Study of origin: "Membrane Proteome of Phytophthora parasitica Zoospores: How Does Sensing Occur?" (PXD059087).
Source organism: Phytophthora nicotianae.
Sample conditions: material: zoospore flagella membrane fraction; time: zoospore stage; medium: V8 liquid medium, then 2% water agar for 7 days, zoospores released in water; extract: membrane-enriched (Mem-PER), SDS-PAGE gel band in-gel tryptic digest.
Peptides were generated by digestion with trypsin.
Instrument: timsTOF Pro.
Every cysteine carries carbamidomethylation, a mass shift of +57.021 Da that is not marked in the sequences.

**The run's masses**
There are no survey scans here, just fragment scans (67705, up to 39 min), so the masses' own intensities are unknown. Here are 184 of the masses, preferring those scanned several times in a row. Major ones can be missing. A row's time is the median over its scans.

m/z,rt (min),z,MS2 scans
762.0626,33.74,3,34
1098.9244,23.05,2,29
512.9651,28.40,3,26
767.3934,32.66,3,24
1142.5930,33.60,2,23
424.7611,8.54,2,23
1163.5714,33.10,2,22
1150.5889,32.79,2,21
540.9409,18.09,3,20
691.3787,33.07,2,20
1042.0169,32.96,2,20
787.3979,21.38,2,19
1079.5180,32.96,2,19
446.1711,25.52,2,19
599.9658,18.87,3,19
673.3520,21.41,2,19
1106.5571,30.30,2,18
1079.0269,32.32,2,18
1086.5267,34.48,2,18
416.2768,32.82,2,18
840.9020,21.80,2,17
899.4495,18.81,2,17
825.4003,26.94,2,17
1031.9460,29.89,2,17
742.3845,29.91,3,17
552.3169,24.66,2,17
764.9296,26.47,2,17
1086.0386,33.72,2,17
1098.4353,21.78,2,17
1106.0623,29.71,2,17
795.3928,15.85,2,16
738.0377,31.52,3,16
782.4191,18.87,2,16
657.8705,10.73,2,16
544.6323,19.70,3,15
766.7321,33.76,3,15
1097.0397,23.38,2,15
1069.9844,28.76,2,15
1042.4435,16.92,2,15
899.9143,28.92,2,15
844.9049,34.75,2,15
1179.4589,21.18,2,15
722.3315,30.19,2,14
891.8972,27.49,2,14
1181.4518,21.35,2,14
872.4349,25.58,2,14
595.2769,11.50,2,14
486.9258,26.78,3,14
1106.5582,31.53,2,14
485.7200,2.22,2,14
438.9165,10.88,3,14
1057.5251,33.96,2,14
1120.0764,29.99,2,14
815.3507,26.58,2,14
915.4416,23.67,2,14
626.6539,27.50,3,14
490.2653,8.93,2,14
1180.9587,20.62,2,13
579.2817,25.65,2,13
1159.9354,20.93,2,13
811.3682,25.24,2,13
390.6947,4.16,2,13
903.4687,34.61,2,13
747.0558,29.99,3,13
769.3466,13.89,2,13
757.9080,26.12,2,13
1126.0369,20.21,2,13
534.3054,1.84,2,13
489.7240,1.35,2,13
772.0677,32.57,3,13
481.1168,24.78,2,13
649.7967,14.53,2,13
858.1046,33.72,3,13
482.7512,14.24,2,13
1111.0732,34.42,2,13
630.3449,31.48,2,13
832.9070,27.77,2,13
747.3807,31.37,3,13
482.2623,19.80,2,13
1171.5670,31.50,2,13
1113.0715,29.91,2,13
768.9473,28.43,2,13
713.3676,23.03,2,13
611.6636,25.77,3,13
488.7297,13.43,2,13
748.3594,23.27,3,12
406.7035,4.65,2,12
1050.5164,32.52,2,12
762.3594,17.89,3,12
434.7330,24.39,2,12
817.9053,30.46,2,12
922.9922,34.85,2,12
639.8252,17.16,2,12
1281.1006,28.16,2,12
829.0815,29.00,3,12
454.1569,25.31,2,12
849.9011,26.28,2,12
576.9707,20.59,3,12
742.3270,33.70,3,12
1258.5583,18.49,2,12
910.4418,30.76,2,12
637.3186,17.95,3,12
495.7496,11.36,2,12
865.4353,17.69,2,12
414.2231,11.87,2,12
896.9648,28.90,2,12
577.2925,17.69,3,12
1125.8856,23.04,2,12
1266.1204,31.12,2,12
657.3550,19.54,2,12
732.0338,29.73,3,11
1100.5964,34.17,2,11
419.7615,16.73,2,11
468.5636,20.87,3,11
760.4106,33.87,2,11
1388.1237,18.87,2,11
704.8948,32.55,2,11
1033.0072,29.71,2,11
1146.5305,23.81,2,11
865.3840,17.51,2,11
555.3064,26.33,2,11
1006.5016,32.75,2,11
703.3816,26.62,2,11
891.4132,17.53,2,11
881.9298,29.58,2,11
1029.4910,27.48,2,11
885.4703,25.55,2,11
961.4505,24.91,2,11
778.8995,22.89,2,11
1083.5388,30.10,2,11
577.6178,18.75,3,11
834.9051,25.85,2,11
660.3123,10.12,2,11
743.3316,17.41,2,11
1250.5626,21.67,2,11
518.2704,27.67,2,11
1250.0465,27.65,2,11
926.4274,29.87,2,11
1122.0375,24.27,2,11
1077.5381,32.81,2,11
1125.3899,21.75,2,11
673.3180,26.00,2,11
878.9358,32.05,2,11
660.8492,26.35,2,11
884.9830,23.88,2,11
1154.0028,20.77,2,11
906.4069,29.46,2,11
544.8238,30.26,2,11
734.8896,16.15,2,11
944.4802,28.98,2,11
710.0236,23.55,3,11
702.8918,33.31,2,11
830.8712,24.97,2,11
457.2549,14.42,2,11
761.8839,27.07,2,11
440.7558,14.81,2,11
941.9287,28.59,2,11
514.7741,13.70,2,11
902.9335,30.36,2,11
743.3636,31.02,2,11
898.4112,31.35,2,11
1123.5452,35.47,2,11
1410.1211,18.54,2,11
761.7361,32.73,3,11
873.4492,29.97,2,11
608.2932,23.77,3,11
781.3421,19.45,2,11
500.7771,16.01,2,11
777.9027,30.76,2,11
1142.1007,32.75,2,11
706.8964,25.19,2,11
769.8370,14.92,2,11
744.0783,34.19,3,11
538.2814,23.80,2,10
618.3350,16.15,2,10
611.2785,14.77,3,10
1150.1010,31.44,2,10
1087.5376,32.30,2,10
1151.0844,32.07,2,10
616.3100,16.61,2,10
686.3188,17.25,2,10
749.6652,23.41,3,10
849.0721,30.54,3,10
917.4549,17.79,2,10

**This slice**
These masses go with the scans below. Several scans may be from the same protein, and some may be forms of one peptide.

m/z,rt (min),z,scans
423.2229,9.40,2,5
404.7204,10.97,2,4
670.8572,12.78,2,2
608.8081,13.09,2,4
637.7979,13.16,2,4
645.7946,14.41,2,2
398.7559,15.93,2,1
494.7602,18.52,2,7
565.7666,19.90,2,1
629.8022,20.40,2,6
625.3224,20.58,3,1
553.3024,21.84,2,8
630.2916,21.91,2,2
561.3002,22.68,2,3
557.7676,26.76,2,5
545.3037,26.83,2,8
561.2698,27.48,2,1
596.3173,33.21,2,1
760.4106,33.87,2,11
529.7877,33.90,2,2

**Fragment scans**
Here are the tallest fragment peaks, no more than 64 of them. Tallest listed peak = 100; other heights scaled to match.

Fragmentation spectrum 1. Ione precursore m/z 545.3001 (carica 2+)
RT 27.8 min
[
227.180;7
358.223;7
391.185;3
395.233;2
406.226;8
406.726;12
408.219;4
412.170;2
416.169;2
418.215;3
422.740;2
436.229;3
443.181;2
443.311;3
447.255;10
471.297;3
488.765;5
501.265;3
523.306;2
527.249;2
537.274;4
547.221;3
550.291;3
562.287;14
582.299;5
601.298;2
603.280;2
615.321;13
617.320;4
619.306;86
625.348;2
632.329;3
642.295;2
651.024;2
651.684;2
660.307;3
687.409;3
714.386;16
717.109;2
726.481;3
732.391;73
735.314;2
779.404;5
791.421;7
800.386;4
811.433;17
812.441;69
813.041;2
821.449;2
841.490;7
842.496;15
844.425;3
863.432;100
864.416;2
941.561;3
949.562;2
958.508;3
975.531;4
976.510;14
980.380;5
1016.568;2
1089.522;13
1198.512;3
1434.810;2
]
Peak annotations: [(863.432, "y9"), (619.306, "y7"), (732.391, "y8"), (714.386, "y8-H2O"), (562.287, "y6"), (976.510, "y10"), (447.255, "y5"), (358.223, "b3"), (488.765, "y10^2"), (471.297, "b4"), (958.508, "y10-H2O"), (601.298, "y7-H2O"), (625.348, "b6-H2O")]
Sequence: LLMIGDSGVGK
How sure: 0.99
Competing matches: n/a

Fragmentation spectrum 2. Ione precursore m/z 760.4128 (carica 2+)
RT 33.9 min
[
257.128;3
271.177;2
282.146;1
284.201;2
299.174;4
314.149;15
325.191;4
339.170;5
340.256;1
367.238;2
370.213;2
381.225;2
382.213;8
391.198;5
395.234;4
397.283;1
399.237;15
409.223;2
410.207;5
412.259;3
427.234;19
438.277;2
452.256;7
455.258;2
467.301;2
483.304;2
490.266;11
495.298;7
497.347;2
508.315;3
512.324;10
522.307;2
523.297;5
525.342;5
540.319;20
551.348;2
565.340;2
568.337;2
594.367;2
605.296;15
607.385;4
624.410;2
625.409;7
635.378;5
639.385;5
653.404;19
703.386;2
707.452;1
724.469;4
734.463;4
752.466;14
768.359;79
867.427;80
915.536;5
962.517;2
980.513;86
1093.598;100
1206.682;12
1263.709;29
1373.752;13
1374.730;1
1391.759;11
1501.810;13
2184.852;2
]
Peak annotations: [(1093.598, "y9"), (980.513, "y8"), (867.427, "y7"), (768.359, "y6"), (1263.709, "y11"), (540.319, "b6"), (653.404, "b7"), (427.234, "b5"), (605.296, "y5"), (399.237, "a5"), (314.149, "b4"), (752.466, "b8"), (1373.752, "y12-H2O"), (1206.682, "y10"), (1391.759, "y12"), (490.266, "y4"), (512.324, "a6"), (625.409, "a7"), (410.207, "b5-NH3"), (391.198, "y3"), (523.297, "b6-NH3"), (915.536, "b9"), (734.463, "b8-H2O"), (299.174, "int QGI"), (412.259, "int QGIL"), (257.128, "b3"), (284.201, "int GIL"), (522.307, "b6-H2O"), (370.213, "int AQGI"), (409.223, "b5-H2O"), (397.283, "int GILL"), (1374.730, "y12-NH3")]
Sequence: GAQGILLVYDVTDR
How sure: 0.99
Competing matches: n/a

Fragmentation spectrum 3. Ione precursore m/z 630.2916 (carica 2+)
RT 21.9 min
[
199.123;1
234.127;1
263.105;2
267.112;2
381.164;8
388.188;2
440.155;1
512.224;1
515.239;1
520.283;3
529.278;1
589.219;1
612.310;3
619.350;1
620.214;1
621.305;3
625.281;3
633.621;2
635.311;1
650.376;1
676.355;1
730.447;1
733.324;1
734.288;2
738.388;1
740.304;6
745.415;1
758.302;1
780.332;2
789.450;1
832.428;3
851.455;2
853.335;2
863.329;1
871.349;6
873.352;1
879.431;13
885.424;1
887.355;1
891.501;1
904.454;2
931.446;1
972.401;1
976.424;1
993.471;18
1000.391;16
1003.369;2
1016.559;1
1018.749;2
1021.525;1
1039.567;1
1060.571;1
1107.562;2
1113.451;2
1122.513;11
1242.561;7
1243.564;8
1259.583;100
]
Peak annotations: [(1259.583, "precursor"), (993.471, "y8"), (1000.391, "b8"), (879.431, "y7"), (1122.513, "y9"), (871.349, "b7"), (740.304, "b6"), (520.283, "y4"), (625.281, "b5"), (1113.451, "b9"), (267.112, "b2"), (853.335, "b7-H2O"), (635.311, "y5"), (733.324, "int PFDMQ[Deamidated]I")]
Sequence: HENPFDMQ[Deamidated]IK
How sure: 0.99
Competing matches: n/a

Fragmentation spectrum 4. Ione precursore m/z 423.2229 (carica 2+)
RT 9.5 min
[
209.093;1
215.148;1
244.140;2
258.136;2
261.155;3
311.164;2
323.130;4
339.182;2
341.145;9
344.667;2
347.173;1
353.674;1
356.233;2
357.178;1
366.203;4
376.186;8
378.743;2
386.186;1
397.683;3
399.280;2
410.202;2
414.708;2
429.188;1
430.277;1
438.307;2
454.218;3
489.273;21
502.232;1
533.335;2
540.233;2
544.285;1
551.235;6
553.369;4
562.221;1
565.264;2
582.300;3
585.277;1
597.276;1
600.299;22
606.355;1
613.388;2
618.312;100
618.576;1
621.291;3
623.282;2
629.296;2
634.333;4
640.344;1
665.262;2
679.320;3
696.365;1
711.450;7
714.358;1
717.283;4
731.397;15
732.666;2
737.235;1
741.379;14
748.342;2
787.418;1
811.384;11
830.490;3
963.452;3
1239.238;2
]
Peak annotations: [(618.312, "y5"), (600.299, "y5-H2O"), (489.273, "y4"), (731.397, "y6"), (376.186, "y3"), (366.203, "y6^2"), (261.155, "y2"), (414.708, "precursor-NH3^2"), (357.178, "b3"), (714.358, "y6-NH3"), (585.277, "b5")]
Sequence: NIELDNK
How sure: 0.75
Competing matches: n/a

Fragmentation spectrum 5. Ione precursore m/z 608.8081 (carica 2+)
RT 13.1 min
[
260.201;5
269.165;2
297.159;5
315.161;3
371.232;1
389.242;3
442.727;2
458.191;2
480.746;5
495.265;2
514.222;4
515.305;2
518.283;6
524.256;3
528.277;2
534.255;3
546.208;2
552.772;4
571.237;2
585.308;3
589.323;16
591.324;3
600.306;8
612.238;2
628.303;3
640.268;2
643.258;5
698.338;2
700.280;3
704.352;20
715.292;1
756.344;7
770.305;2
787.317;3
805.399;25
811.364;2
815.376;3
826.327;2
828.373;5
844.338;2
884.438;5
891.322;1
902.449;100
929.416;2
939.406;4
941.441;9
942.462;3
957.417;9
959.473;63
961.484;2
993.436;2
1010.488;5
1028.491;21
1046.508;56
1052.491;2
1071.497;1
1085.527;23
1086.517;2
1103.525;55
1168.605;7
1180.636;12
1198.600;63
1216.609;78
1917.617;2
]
Peak annotations: [(902.449, "y8"), (1216.609, "precursor"), (959.473, "y9"), (1046.508, "y10"), (1103.525, "y11"), (805.399, "y7"), (1085.527, "y11-H2O"), (1028.491, "y10-H2O"), (704.352, "y6"), (589.323, "y5"), (957.417, "b10"), (600.306, "precursor-NH3^2"), (518.283, "y4"), (297.159, "b4-H2O"), (884.438, "y8-H2O"), (643.258, "int PTDAEE"), (828.373, "b9"), (260.201, "y2"), (939.406, "b10-H2O"), (389.242, "y3"), (942.462, "y9-NH3"), (628.303, "b7"), (1052.491, "b11-H2O"), (1086.517, "y11-NH3"), (442.727, "y8-H2O^2"), (495.265, "b6-H2O"), (371.232, "y3-H2O")]
Sequence: LGSGPTDAEEIK
How sure: 0.99
Competing matches: n/a

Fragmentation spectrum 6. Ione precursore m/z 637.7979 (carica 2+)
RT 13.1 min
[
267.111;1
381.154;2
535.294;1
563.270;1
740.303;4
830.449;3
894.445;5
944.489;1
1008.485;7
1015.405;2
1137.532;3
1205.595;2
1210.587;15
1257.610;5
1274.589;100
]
Against scan 3, this peptide measures about 15.01 Da heavier. Shared peaks include scan 3's b2 and b6. Shifted by that mass: that scan's b8 to 1015.405, y4 to 535.294, y7 to 894.445, y8 to 1008.485, y9 to 1137.532.
Peak annotations: [(1274.589, "precursor"), (1008.485, "y8"), (894.445, "y7"), (740.303, "b6"), (830.449, "y7-CH4SO"), (1137.532, "y9"), (381.154, "b3"), (1015.405, "b8"), (944.489, "y8-CH4SO"), (535.294, "y4"), (267.111, "b2")]
Sequence: HENPFDM[Oxidation]QIK
How sure: 0.99
Competing matches: n/a

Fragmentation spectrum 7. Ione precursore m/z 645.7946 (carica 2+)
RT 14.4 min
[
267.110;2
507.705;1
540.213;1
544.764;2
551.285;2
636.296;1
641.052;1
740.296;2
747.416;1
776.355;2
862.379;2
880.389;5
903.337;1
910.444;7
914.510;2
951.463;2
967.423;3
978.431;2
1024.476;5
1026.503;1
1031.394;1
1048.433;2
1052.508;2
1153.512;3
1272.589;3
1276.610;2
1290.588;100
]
Peak annotations: [(1290.588, "precursor"), (910.444, "y7"), (1024.476, "y8"), (1153.512, "y9"), (267.110, "b2"), (740.296, "b6"), (551.285, "y4"), (1031.394, "b8"), (903.337, "b7")]
Sequence: HENPFDM[Dioxidation]QIK
How sure: 0.40
Competing matches: n/a

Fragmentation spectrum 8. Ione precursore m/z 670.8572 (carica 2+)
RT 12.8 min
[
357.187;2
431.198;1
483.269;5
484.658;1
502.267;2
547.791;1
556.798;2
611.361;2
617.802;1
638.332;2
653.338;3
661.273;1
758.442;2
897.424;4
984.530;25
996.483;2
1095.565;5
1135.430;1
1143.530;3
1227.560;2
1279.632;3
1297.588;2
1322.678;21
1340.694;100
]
Peak annotations: [(1340.694, "precursor"), (984.530, "y8"), (483.269, "y4"), (1095.565, "y9-NH3"), (611.361, "y5"), (556.798, "y9^2"), (502.267, "int PEFK"), (547.791, "y9-H2O^2")]
Sequence: EVQPEFKPPNR
How sure: 0.95
Competing matches: n/a

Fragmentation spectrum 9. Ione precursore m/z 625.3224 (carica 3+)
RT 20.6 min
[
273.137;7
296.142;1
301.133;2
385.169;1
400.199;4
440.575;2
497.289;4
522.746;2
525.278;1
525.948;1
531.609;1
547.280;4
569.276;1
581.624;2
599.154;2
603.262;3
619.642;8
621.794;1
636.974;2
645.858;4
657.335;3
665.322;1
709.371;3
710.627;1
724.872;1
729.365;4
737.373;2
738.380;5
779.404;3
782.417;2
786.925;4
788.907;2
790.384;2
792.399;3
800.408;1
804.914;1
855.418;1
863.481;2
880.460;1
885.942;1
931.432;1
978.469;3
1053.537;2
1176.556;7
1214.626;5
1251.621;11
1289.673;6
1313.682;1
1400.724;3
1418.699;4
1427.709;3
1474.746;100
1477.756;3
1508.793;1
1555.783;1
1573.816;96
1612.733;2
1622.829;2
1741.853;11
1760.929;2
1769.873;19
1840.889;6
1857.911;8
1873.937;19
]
Peak annotations: [(1474.746, "y13"), (1573.816, "y14"), (1873.937, "precursor"), (1741.853, "y15-H2O"), (619.642, "precursor-NH3^3"), (1176.556, "y10"), (273.137, "a2"), (1289.673, "y11"), (400.199, "b3"), (729.365, "y13-NH3^2"), (497.289, "y4"), (1400.724, "y12-NH3"), (709.371, "y12^2"), (782.417, "y7"), (301.133, "b2"), (525.278, "y14^3"), (1555.783, "y14-H2O"), (880.460, "y15^2"), (855.418, "b15-H2O^2")]
Sequence: NWVGQIQ[Deamidated]QHADVHVNK
How sure: 0.40
Competing matches: NWVGQIQQHADVHVNK via the M+1 peak [0.30]; NWVGQIQQ[Deamidated]HADVHVNK [0.25]

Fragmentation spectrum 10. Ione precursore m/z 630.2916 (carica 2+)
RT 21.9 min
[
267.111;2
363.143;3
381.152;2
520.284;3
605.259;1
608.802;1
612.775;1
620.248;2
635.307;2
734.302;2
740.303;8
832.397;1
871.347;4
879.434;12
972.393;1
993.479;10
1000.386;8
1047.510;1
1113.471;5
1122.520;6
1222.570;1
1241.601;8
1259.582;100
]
The same precursor as scan 3 and at about the same time. The peaks in common include scan 3's b7, b8, b9, y4, y5, y7, y8 and y9.
Peak annotations: [(1259.582, "precursor"), (879.434, "y7"), (993.479, "y8"), (740.303, "b6"), (1000.386, "b8"), (1122.520, "y9"), (1113.471, "b9"), (871.347, "b7"), (520.284, "y4"), (363.143, "b3-H2O"), (381.152, "b3"), (267.111, "b2"), (635.307, "y5"), (972.393, "a8")]
Sequence: HENPFDMQ[Deamidated]IK
How sure: 0.99
Competing matches: n/a

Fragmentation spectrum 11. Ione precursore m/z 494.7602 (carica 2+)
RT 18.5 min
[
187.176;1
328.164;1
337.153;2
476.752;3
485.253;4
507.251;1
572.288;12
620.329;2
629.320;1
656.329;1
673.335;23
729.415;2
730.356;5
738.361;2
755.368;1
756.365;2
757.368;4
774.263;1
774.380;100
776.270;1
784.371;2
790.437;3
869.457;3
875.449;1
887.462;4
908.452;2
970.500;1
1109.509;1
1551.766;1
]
Peak annotations: [(774.380, "y6"), (673.335, "y5"), (572.288, "y4"), (485.253, "y3"), (887.462, "y7"), (869.457, "y7-H2O"), (756.365, "y6-H2O"), (328.164, "y5-H2O^2")]
Sequence: TITTSYFR
How sure: 0.99
Competing matches: n/a

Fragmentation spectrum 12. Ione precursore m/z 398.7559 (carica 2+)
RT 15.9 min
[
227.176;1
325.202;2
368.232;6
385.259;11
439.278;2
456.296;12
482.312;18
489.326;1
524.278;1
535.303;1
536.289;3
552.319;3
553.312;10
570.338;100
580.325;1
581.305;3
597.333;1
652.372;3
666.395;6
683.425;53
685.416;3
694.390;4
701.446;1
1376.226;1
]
Peak annotations: [(570.338, "y5"), (683.425, "y6"), (456.296, "y4"), (385.259, "y3"), (553.312, "y5-NH3"), (666.395, "y6-NH3"), (368.232, "y3-NH3"), (227.176, "b2")]
Sequence: ILNAPLR
How sure: 0.99
Competing matches: n/a

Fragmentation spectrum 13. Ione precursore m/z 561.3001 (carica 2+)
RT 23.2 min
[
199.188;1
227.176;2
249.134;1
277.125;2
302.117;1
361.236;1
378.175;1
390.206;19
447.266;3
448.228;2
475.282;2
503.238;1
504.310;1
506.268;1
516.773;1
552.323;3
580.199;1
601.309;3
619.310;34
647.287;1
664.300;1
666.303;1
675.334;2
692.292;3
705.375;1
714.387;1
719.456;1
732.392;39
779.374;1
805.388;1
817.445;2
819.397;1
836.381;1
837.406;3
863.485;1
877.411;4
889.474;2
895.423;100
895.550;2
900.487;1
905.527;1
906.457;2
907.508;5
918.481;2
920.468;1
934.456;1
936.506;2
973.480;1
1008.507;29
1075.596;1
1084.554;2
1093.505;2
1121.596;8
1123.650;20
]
Relative to scan 1, the neutral mass is about 32.00 Da heavier. Recurring here: that scan's y7 and y8. Shifted by that mass: that scan's y9 to 895.423, y10 to 1008.507.
Peak annotations: [(895.423, "y9"), (732.392, "y8"), (619.310, "y7"), (1008.507, "y10"), (390.206, "b3"), (1121.596, "precursor"), (877.411, "y9-H2O"), (277.125, "int LM[Dioxidation]"), (227.176, "b2"), (675.334, "b6"), (819.397, "b8"), (714.387, "y8-H2O")]
Sequence: LLM[Dioxidation]IGDSGVGK
How sure: 0.90
Competing matches: n/a

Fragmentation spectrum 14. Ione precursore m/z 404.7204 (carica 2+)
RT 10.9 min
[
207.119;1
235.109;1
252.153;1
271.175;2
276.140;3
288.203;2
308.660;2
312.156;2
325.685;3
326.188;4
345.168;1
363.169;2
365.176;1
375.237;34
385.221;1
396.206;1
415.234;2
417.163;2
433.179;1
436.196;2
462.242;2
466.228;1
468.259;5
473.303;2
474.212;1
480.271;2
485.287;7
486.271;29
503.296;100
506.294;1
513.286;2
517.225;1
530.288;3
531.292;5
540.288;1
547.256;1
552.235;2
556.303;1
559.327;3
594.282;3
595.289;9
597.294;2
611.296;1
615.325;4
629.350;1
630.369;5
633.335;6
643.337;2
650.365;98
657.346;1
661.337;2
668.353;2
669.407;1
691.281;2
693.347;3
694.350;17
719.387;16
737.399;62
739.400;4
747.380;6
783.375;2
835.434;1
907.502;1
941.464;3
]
Peak annotations: [(503.296, "y4"), (650.365, "y5"), (737.399, "y6"), (375.237, "y3"), (486.271, "y4-NH3"), (719.387, "y6-H2O"), (485.287, "y4-H2O"), (633.335, "y5-NH3"), (325.685, "y5^2"), (288.203, "y2"), (363.169, "int SFQ"), (271.175, "y2-NH3"), (396.206, "precursor-NH3^2"), (252.153, "y4^2"), (235.109, "int SF")]
Sequence: ASFQSIR
How sure: 0.99
Competing matches: n/a

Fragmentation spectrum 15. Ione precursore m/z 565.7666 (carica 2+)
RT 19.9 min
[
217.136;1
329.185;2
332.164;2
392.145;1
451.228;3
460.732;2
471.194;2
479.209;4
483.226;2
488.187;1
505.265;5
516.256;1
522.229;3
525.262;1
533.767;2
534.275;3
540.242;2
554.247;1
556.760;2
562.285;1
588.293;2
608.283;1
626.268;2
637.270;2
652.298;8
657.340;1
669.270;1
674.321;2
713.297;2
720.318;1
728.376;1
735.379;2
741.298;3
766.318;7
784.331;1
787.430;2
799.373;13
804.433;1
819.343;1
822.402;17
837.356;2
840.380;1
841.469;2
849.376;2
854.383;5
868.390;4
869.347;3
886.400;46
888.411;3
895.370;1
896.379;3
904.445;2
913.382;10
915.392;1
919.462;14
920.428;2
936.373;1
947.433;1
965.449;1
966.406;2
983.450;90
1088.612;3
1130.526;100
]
Peak annotations: [(1130.526, "precursor"), (983.450, "y9"), (886.400, "y8"), (822.402, "y8-CH4SO"), (919.462, "y9-CH4SO"), (799.373, "y7"), (913.382, "b8"), (652.298, "y6"), (766.318, "b7-H2O"), (505.265, "y5"), (868.390, "y8-H2O"), (849.376, "b8-CH4SO"), (966.406, "b9-H2O"), (556.760, "precursor-H2O^2"), (332.164, "b3"), (533.767, "precursor-CH4SO^2"), (483.226, "y9-H2O^2"), (637.270, "int PSFM[Oxidation]SA"), (626.268, "b5"), (713.297, "b6"), (329.185, "y3-H2O"), (217.136, "a2"), (784.331, "b7"), (965.449, "y9-H2O"), (895.370, "b8-H2O")]
Sequence: FPSFM[Oxidation]SAEAK
How sure: 0.99
Competing matches: n/a

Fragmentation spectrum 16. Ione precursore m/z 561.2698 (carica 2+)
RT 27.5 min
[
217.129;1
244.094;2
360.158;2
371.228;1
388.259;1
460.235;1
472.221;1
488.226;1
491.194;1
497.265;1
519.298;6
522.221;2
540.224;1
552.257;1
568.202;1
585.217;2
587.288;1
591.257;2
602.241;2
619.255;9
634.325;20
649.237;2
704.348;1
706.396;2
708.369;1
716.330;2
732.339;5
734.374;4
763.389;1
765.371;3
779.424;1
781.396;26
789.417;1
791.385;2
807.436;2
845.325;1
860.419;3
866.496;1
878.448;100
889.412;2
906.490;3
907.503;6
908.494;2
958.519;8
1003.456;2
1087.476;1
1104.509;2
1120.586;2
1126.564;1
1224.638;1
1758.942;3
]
Peak annotations: [(878.448, "y7"), (781.396, "y6"), (634.325, "y5"), (619.255, "int PFDMQ"), (519.298, "y4"), (732.339, "int PFDMQI"), (360.158, "int PFD"), (244.094, "b2"), (388.259, "y3"), (763.389, "y6-H2O"), (371.228, "y3-NH3"), (845.325, "b7-NH3")]
Sequence: ENPFDMQIK
How sure: 0.99
Competing matches: n/a

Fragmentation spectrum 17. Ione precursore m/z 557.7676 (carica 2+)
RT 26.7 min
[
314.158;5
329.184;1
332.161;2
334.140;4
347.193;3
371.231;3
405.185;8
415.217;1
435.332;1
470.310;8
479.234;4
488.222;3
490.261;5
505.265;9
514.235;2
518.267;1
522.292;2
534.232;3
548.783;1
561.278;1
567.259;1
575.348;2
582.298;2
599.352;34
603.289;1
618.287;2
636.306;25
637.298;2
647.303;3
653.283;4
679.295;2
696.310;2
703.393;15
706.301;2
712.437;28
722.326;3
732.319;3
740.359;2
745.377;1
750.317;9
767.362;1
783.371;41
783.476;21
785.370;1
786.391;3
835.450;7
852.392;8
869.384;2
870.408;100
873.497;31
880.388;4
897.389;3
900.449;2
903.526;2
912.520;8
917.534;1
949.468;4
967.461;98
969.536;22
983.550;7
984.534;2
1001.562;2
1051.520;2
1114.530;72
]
Compared with scan 15, this peptide measures about 16.00 Da lighter. Recurring here: that scan's b3 and y5. Moved by the same mass: scan 15's b8 to 897.389, y6 to 636.306, y7 to 783.371, y8 to 870.408, y9 to 967.461.
Peak annotations: [(870.408, "y8"), (967.461, "y9"), (1114.530, "precursor"), (783.371, "y7"), (636.306, "y6"), (505.265, "y5"), (852.392, "y8-H2O"), (314.158, "b3-H2O"), (479.234, "b4"), (897.389, "b8"), (347.193, "y3"), (332.161, "b3"), (618.287, "y6-H2O"), (679.295, "b6-H2O"), (329.184, "y3-H2O")]
Sequence: FPSFMSAEAK
How sure: 0.99
Competing matches: n/a

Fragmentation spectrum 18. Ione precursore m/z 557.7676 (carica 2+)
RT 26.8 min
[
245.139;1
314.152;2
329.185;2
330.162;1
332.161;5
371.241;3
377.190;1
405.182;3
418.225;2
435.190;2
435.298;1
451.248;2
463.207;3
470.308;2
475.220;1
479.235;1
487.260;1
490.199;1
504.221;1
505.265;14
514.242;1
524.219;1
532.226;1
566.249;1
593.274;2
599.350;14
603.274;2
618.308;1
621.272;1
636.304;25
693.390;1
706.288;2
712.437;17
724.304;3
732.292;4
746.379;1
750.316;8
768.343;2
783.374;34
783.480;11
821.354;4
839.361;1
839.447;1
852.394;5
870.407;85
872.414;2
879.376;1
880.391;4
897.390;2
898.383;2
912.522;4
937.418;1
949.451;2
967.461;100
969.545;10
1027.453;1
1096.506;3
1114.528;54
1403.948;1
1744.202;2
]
Same precursor as scan 17 and at about the same time. Shared peaks include scan 17's b3, b4, b8, y5, y6, y7, y8 and y9.
Peak annotations: [(967.461, "y9"), (870.407, "y8"), (1114.528, "precursor"), (783.374, "y7"), (636.304, "y6"), (505.265, "y5"), (332.161, "b3"), (852.394, "y8-H2O"), (463.207, "int PSFM"), (329.185, "y3-H2O"), (314.152, "b3-H2O"), (897.390, "b8"), (949.451, "y9-H2O"), (768.343, "b7"), (879.376, "b8-H2O"), (479.235, "b4"), (621.272, "int PSFMSA"), (487.260, "y5-H2O")]
Sequence: FPSFMSAEAK
How sure: 0.99
Competing matches: n/a

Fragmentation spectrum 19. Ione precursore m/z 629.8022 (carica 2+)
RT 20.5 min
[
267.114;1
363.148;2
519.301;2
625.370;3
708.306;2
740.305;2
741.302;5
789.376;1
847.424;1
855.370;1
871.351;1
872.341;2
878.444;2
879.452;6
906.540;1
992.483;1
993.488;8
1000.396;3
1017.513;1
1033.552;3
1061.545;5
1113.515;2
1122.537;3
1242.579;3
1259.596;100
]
Against scan 3, the neutral mass is about 0.98 Da lighter. Recurring here: scan 3's b2, b6 and b7. Shifted by that mass: that scan's y4 to 519.301, y7 to 878.444, y8 to 992.483.
Peak annotations: [(740.305, "b6"), (878.444, "y7"), (519.301, "y4"), (363.148, "b3-H2O"), (992.483, "y8"), (267.114, "b2"), (871.351, "b7")]
Sequence: HENPFDMQIK
How sure: 0.90
Competing matches: n/a

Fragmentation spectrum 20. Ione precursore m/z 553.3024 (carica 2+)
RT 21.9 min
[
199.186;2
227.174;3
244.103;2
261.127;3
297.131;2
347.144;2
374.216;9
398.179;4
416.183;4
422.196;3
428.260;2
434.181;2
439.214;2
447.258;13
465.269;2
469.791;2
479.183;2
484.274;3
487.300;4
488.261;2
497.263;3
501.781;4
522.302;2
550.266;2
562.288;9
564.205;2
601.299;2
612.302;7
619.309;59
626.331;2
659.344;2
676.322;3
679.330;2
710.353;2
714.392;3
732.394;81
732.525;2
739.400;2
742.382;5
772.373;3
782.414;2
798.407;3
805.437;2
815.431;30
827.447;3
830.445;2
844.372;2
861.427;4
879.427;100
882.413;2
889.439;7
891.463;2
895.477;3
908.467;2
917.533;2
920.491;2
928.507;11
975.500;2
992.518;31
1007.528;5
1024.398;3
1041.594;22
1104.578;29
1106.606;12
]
Relative to scan 1, this peptide measures about 16.00 Da heavier. Shared peaks include scan 1's y5, y6, y7 and y8. Shifted by that mass: scan 1's b4 to 487.300, y9 to 879.427, y10 to 992.518.
Peak annotations: [(879.427, "y9"), (732.394, "y8"), (619.309, "y7"), (992.518, "y10"), (815.431, "y9-CH4SO"), (447.258, "y5"), (562.288, "y6"), (374.216, "b3"), (861.427, "y9-H2O"), (487.300, "b4"), (261.127, "int LM[Oxidation]"), (227.174, "b2"), (714.392, "y8-H2O"), (975.500, "y10-NH3"), (739.400, "b8-CH4SO"), (601.299, "y7-H2O"), (659.344, "b6")]
Sequence: LLM[Oxidation]IGDSGVGK
How sure: 0.99
Competing matches: n/a

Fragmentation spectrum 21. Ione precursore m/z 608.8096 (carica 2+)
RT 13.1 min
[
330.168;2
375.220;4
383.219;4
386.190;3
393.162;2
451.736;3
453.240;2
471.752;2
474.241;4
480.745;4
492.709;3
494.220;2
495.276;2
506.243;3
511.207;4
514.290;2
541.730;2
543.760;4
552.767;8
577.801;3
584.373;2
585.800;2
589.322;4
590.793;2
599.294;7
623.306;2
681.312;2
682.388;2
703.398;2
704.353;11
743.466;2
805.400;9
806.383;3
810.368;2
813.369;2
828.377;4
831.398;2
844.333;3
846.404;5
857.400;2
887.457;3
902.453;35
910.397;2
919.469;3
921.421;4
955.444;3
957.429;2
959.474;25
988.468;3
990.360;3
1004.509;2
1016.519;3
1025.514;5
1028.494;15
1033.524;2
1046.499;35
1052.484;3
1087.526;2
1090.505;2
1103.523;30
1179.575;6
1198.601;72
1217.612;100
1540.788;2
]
Same precursor as scan 5 and at about the same time. Recurring here: that scan's b10, y5, y6, y7, y8, y9, y10 and y11.
Peak annotations: [(1046.499, "y10"), (902.453, "y8"), (1103.523, "y11"), (959.474, "y9"), (1028.494, "y10-H2O"), (704.353, "y6"), (805.400, "y7"), (589.322, "y5"), (543.760, "y11-NH3^2"), (828.377, "b9"), (1052.484, "b11-H2O"), (451.736, "y8^2"), (957.429, "b10"), (810.368, "b9-H2O")]
Sequence: LGSGPTDAEEIK
How sure: 0.99
Competing matches: n/a

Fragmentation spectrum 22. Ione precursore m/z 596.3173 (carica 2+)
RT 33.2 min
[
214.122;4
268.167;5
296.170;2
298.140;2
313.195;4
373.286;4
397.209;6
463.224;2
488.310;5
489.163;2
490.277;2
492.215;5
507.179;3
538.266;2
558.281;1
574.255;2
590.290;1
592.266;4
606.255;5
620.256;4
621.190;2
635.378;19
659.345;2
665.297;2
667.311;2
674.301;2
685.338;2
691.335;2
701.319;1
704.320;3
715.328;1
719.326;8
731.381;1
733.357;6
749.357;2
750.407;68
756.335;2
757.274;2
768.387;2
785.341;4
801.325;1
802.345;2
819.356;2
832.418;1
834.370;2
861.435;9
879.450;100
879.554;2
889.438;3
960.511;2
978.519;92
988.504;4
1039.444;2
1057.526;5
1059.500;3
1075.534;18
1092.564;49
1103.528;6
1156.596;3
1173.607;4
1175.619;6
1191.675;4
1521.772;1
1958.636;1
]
Peak annotations: [(879.450, "y7"), (978.519, "y8"), (750.407, "y6"), (1092.564, "y9"), (635.378, "y5"), (1075.534, "y9-NH3"), (861.435, "y7-H2O"), (488.310, "y4"), (214.122, "b2"), (373.286, "y3"), (819.356, "b7"), (960.511, "y8-H2O"), (538.266, "y9-NH3^2")]
Sequence: VNVEDFDLLK
How sure: 0.99
Competing matches: n/a

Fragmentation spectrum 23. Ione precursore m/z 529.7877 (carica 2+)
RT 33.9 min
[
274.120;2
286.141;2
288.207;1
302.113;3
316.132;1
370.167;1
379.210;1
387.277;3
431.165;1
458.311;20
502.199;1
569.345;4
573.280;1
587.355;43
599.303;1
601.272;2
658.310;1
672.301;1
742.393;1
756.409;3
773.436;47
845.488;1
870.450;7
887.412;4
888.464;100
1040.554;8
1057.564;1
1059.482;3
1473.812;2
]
Peak annotations: [(888.464, "y7"), (773.436, "y6"), (587.355, "y5"), (458.311, "y4"), (870.450, "y7-H2O"), (569.345, "y5-H2O"), (756.409, "y6-NH3"), (302.113, "int DW"), (387.277, "y3"), (274.120, "int DW-CO"), (601.272, "b5"), (286.141, "b3"), (316.132, "int WE"), (502.199, "int DWEA"), (288.207, "y2"), (672.301, "b6")]
Sequence: GIDWEAVLR
How sure: 0.99
Competing matches: n/a

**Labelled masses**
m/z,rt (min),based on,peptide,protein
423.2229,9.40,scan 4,NIELDNK (uncertain),"Ras-related protein Rab-1 (W2GLB2), if the peptide is right"
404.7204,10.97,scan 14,ASFQSIR,Ras-related protein Rab-1 (W2GLB2)
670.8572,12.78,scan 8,EVQPEFKPPNR,non-specific serine/threonine protein kinase (W2MIY3)
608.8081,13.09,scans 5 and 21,LGSGPTDAEEIK,non-specific serine/threonine protein kinase (W2MIY3)
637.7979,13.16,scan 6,HENPFDM[Oxidation]QIK,Ras-related protein Rab-1 (W2GLB2)
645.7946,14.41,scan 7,HENPFDM[Dioxidation]QIK (only a guess),"Ras-related protein Rab-1 (W2GLB2), if the peptide is right"
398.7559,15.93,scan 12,ILNAPLR,non-specific serine/threonine protein kinase (W2MIY3)
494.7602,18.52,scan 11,TITTSYFR,Ras-related protein Rab-1 (W2GLB2)
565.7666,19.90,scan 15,FPSFM[Oxidation]SAEAK,non-specific serine/threonine protein kinase (W2MIY3)
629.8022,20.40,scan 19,HENPFDMQIK,Ras-related protein Rab-1 (W2GLB2)
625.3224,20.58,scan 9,NWVGQIQ[Deamidated]QHADVHVNK (modification uncertain),Ras-related protein Rab-1 (W2GLB2)
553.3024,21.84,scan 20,LLM[Oxidation]IGDSGVGK,Ras-related protein Rab-1 (W2GLB2)
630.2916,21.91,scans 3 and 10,HENPFDMQ[Deamidated]IK,Ras-related protein Rab-1 (W2GLB2)
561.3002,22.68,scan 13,LLM[Dioxidation]IGDSGVGK,Ras-related protein Rab-1 (W2GLB2)
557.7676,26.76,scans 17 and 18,FPSFMSAEAK,non-specific serine/threonine protein kinase (W2MIY3)
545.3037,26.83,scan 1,LLMIGDSGVGK,Ras-related protein Rab-1 (W2GLB2)
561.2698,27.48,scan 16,ENPFDMQIK,Ras-related protein Rab-1 (W2GLB2)
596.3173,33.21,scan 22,VNVEDFDLLK,non-specific serine/threonine protein kinase (W2MIY3)
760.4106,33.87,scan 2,GAQGILLVYDVTDR,Ras-related protein Rab-1 (W2GLB2)
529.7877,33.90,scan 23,GIDWEAVLR,non-specific serine/threonine protein kinase (W2MIY3)

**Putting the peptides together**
- Scans 1, 2, 3, 6, 9, 10, 11, 13, 14, 16, 19 and 20: 7 peptides of Ras-related protein Rab-1 (AM587_10017679, W2GLB2). These scans cover residues 4-24 and 75-119 of its 202 residues. Scans 4 and 7 may belong here too.
- Scans 5, 8, 12, 15, 17, 18, 21, 22 and 23: 6 peptides of non-specific serine/threonine protein kinase (L914_17643, W2MIY3). These scans cover residues 105-114, 323-339, 354-365, 372-380 and 382-392 of its 446 residues.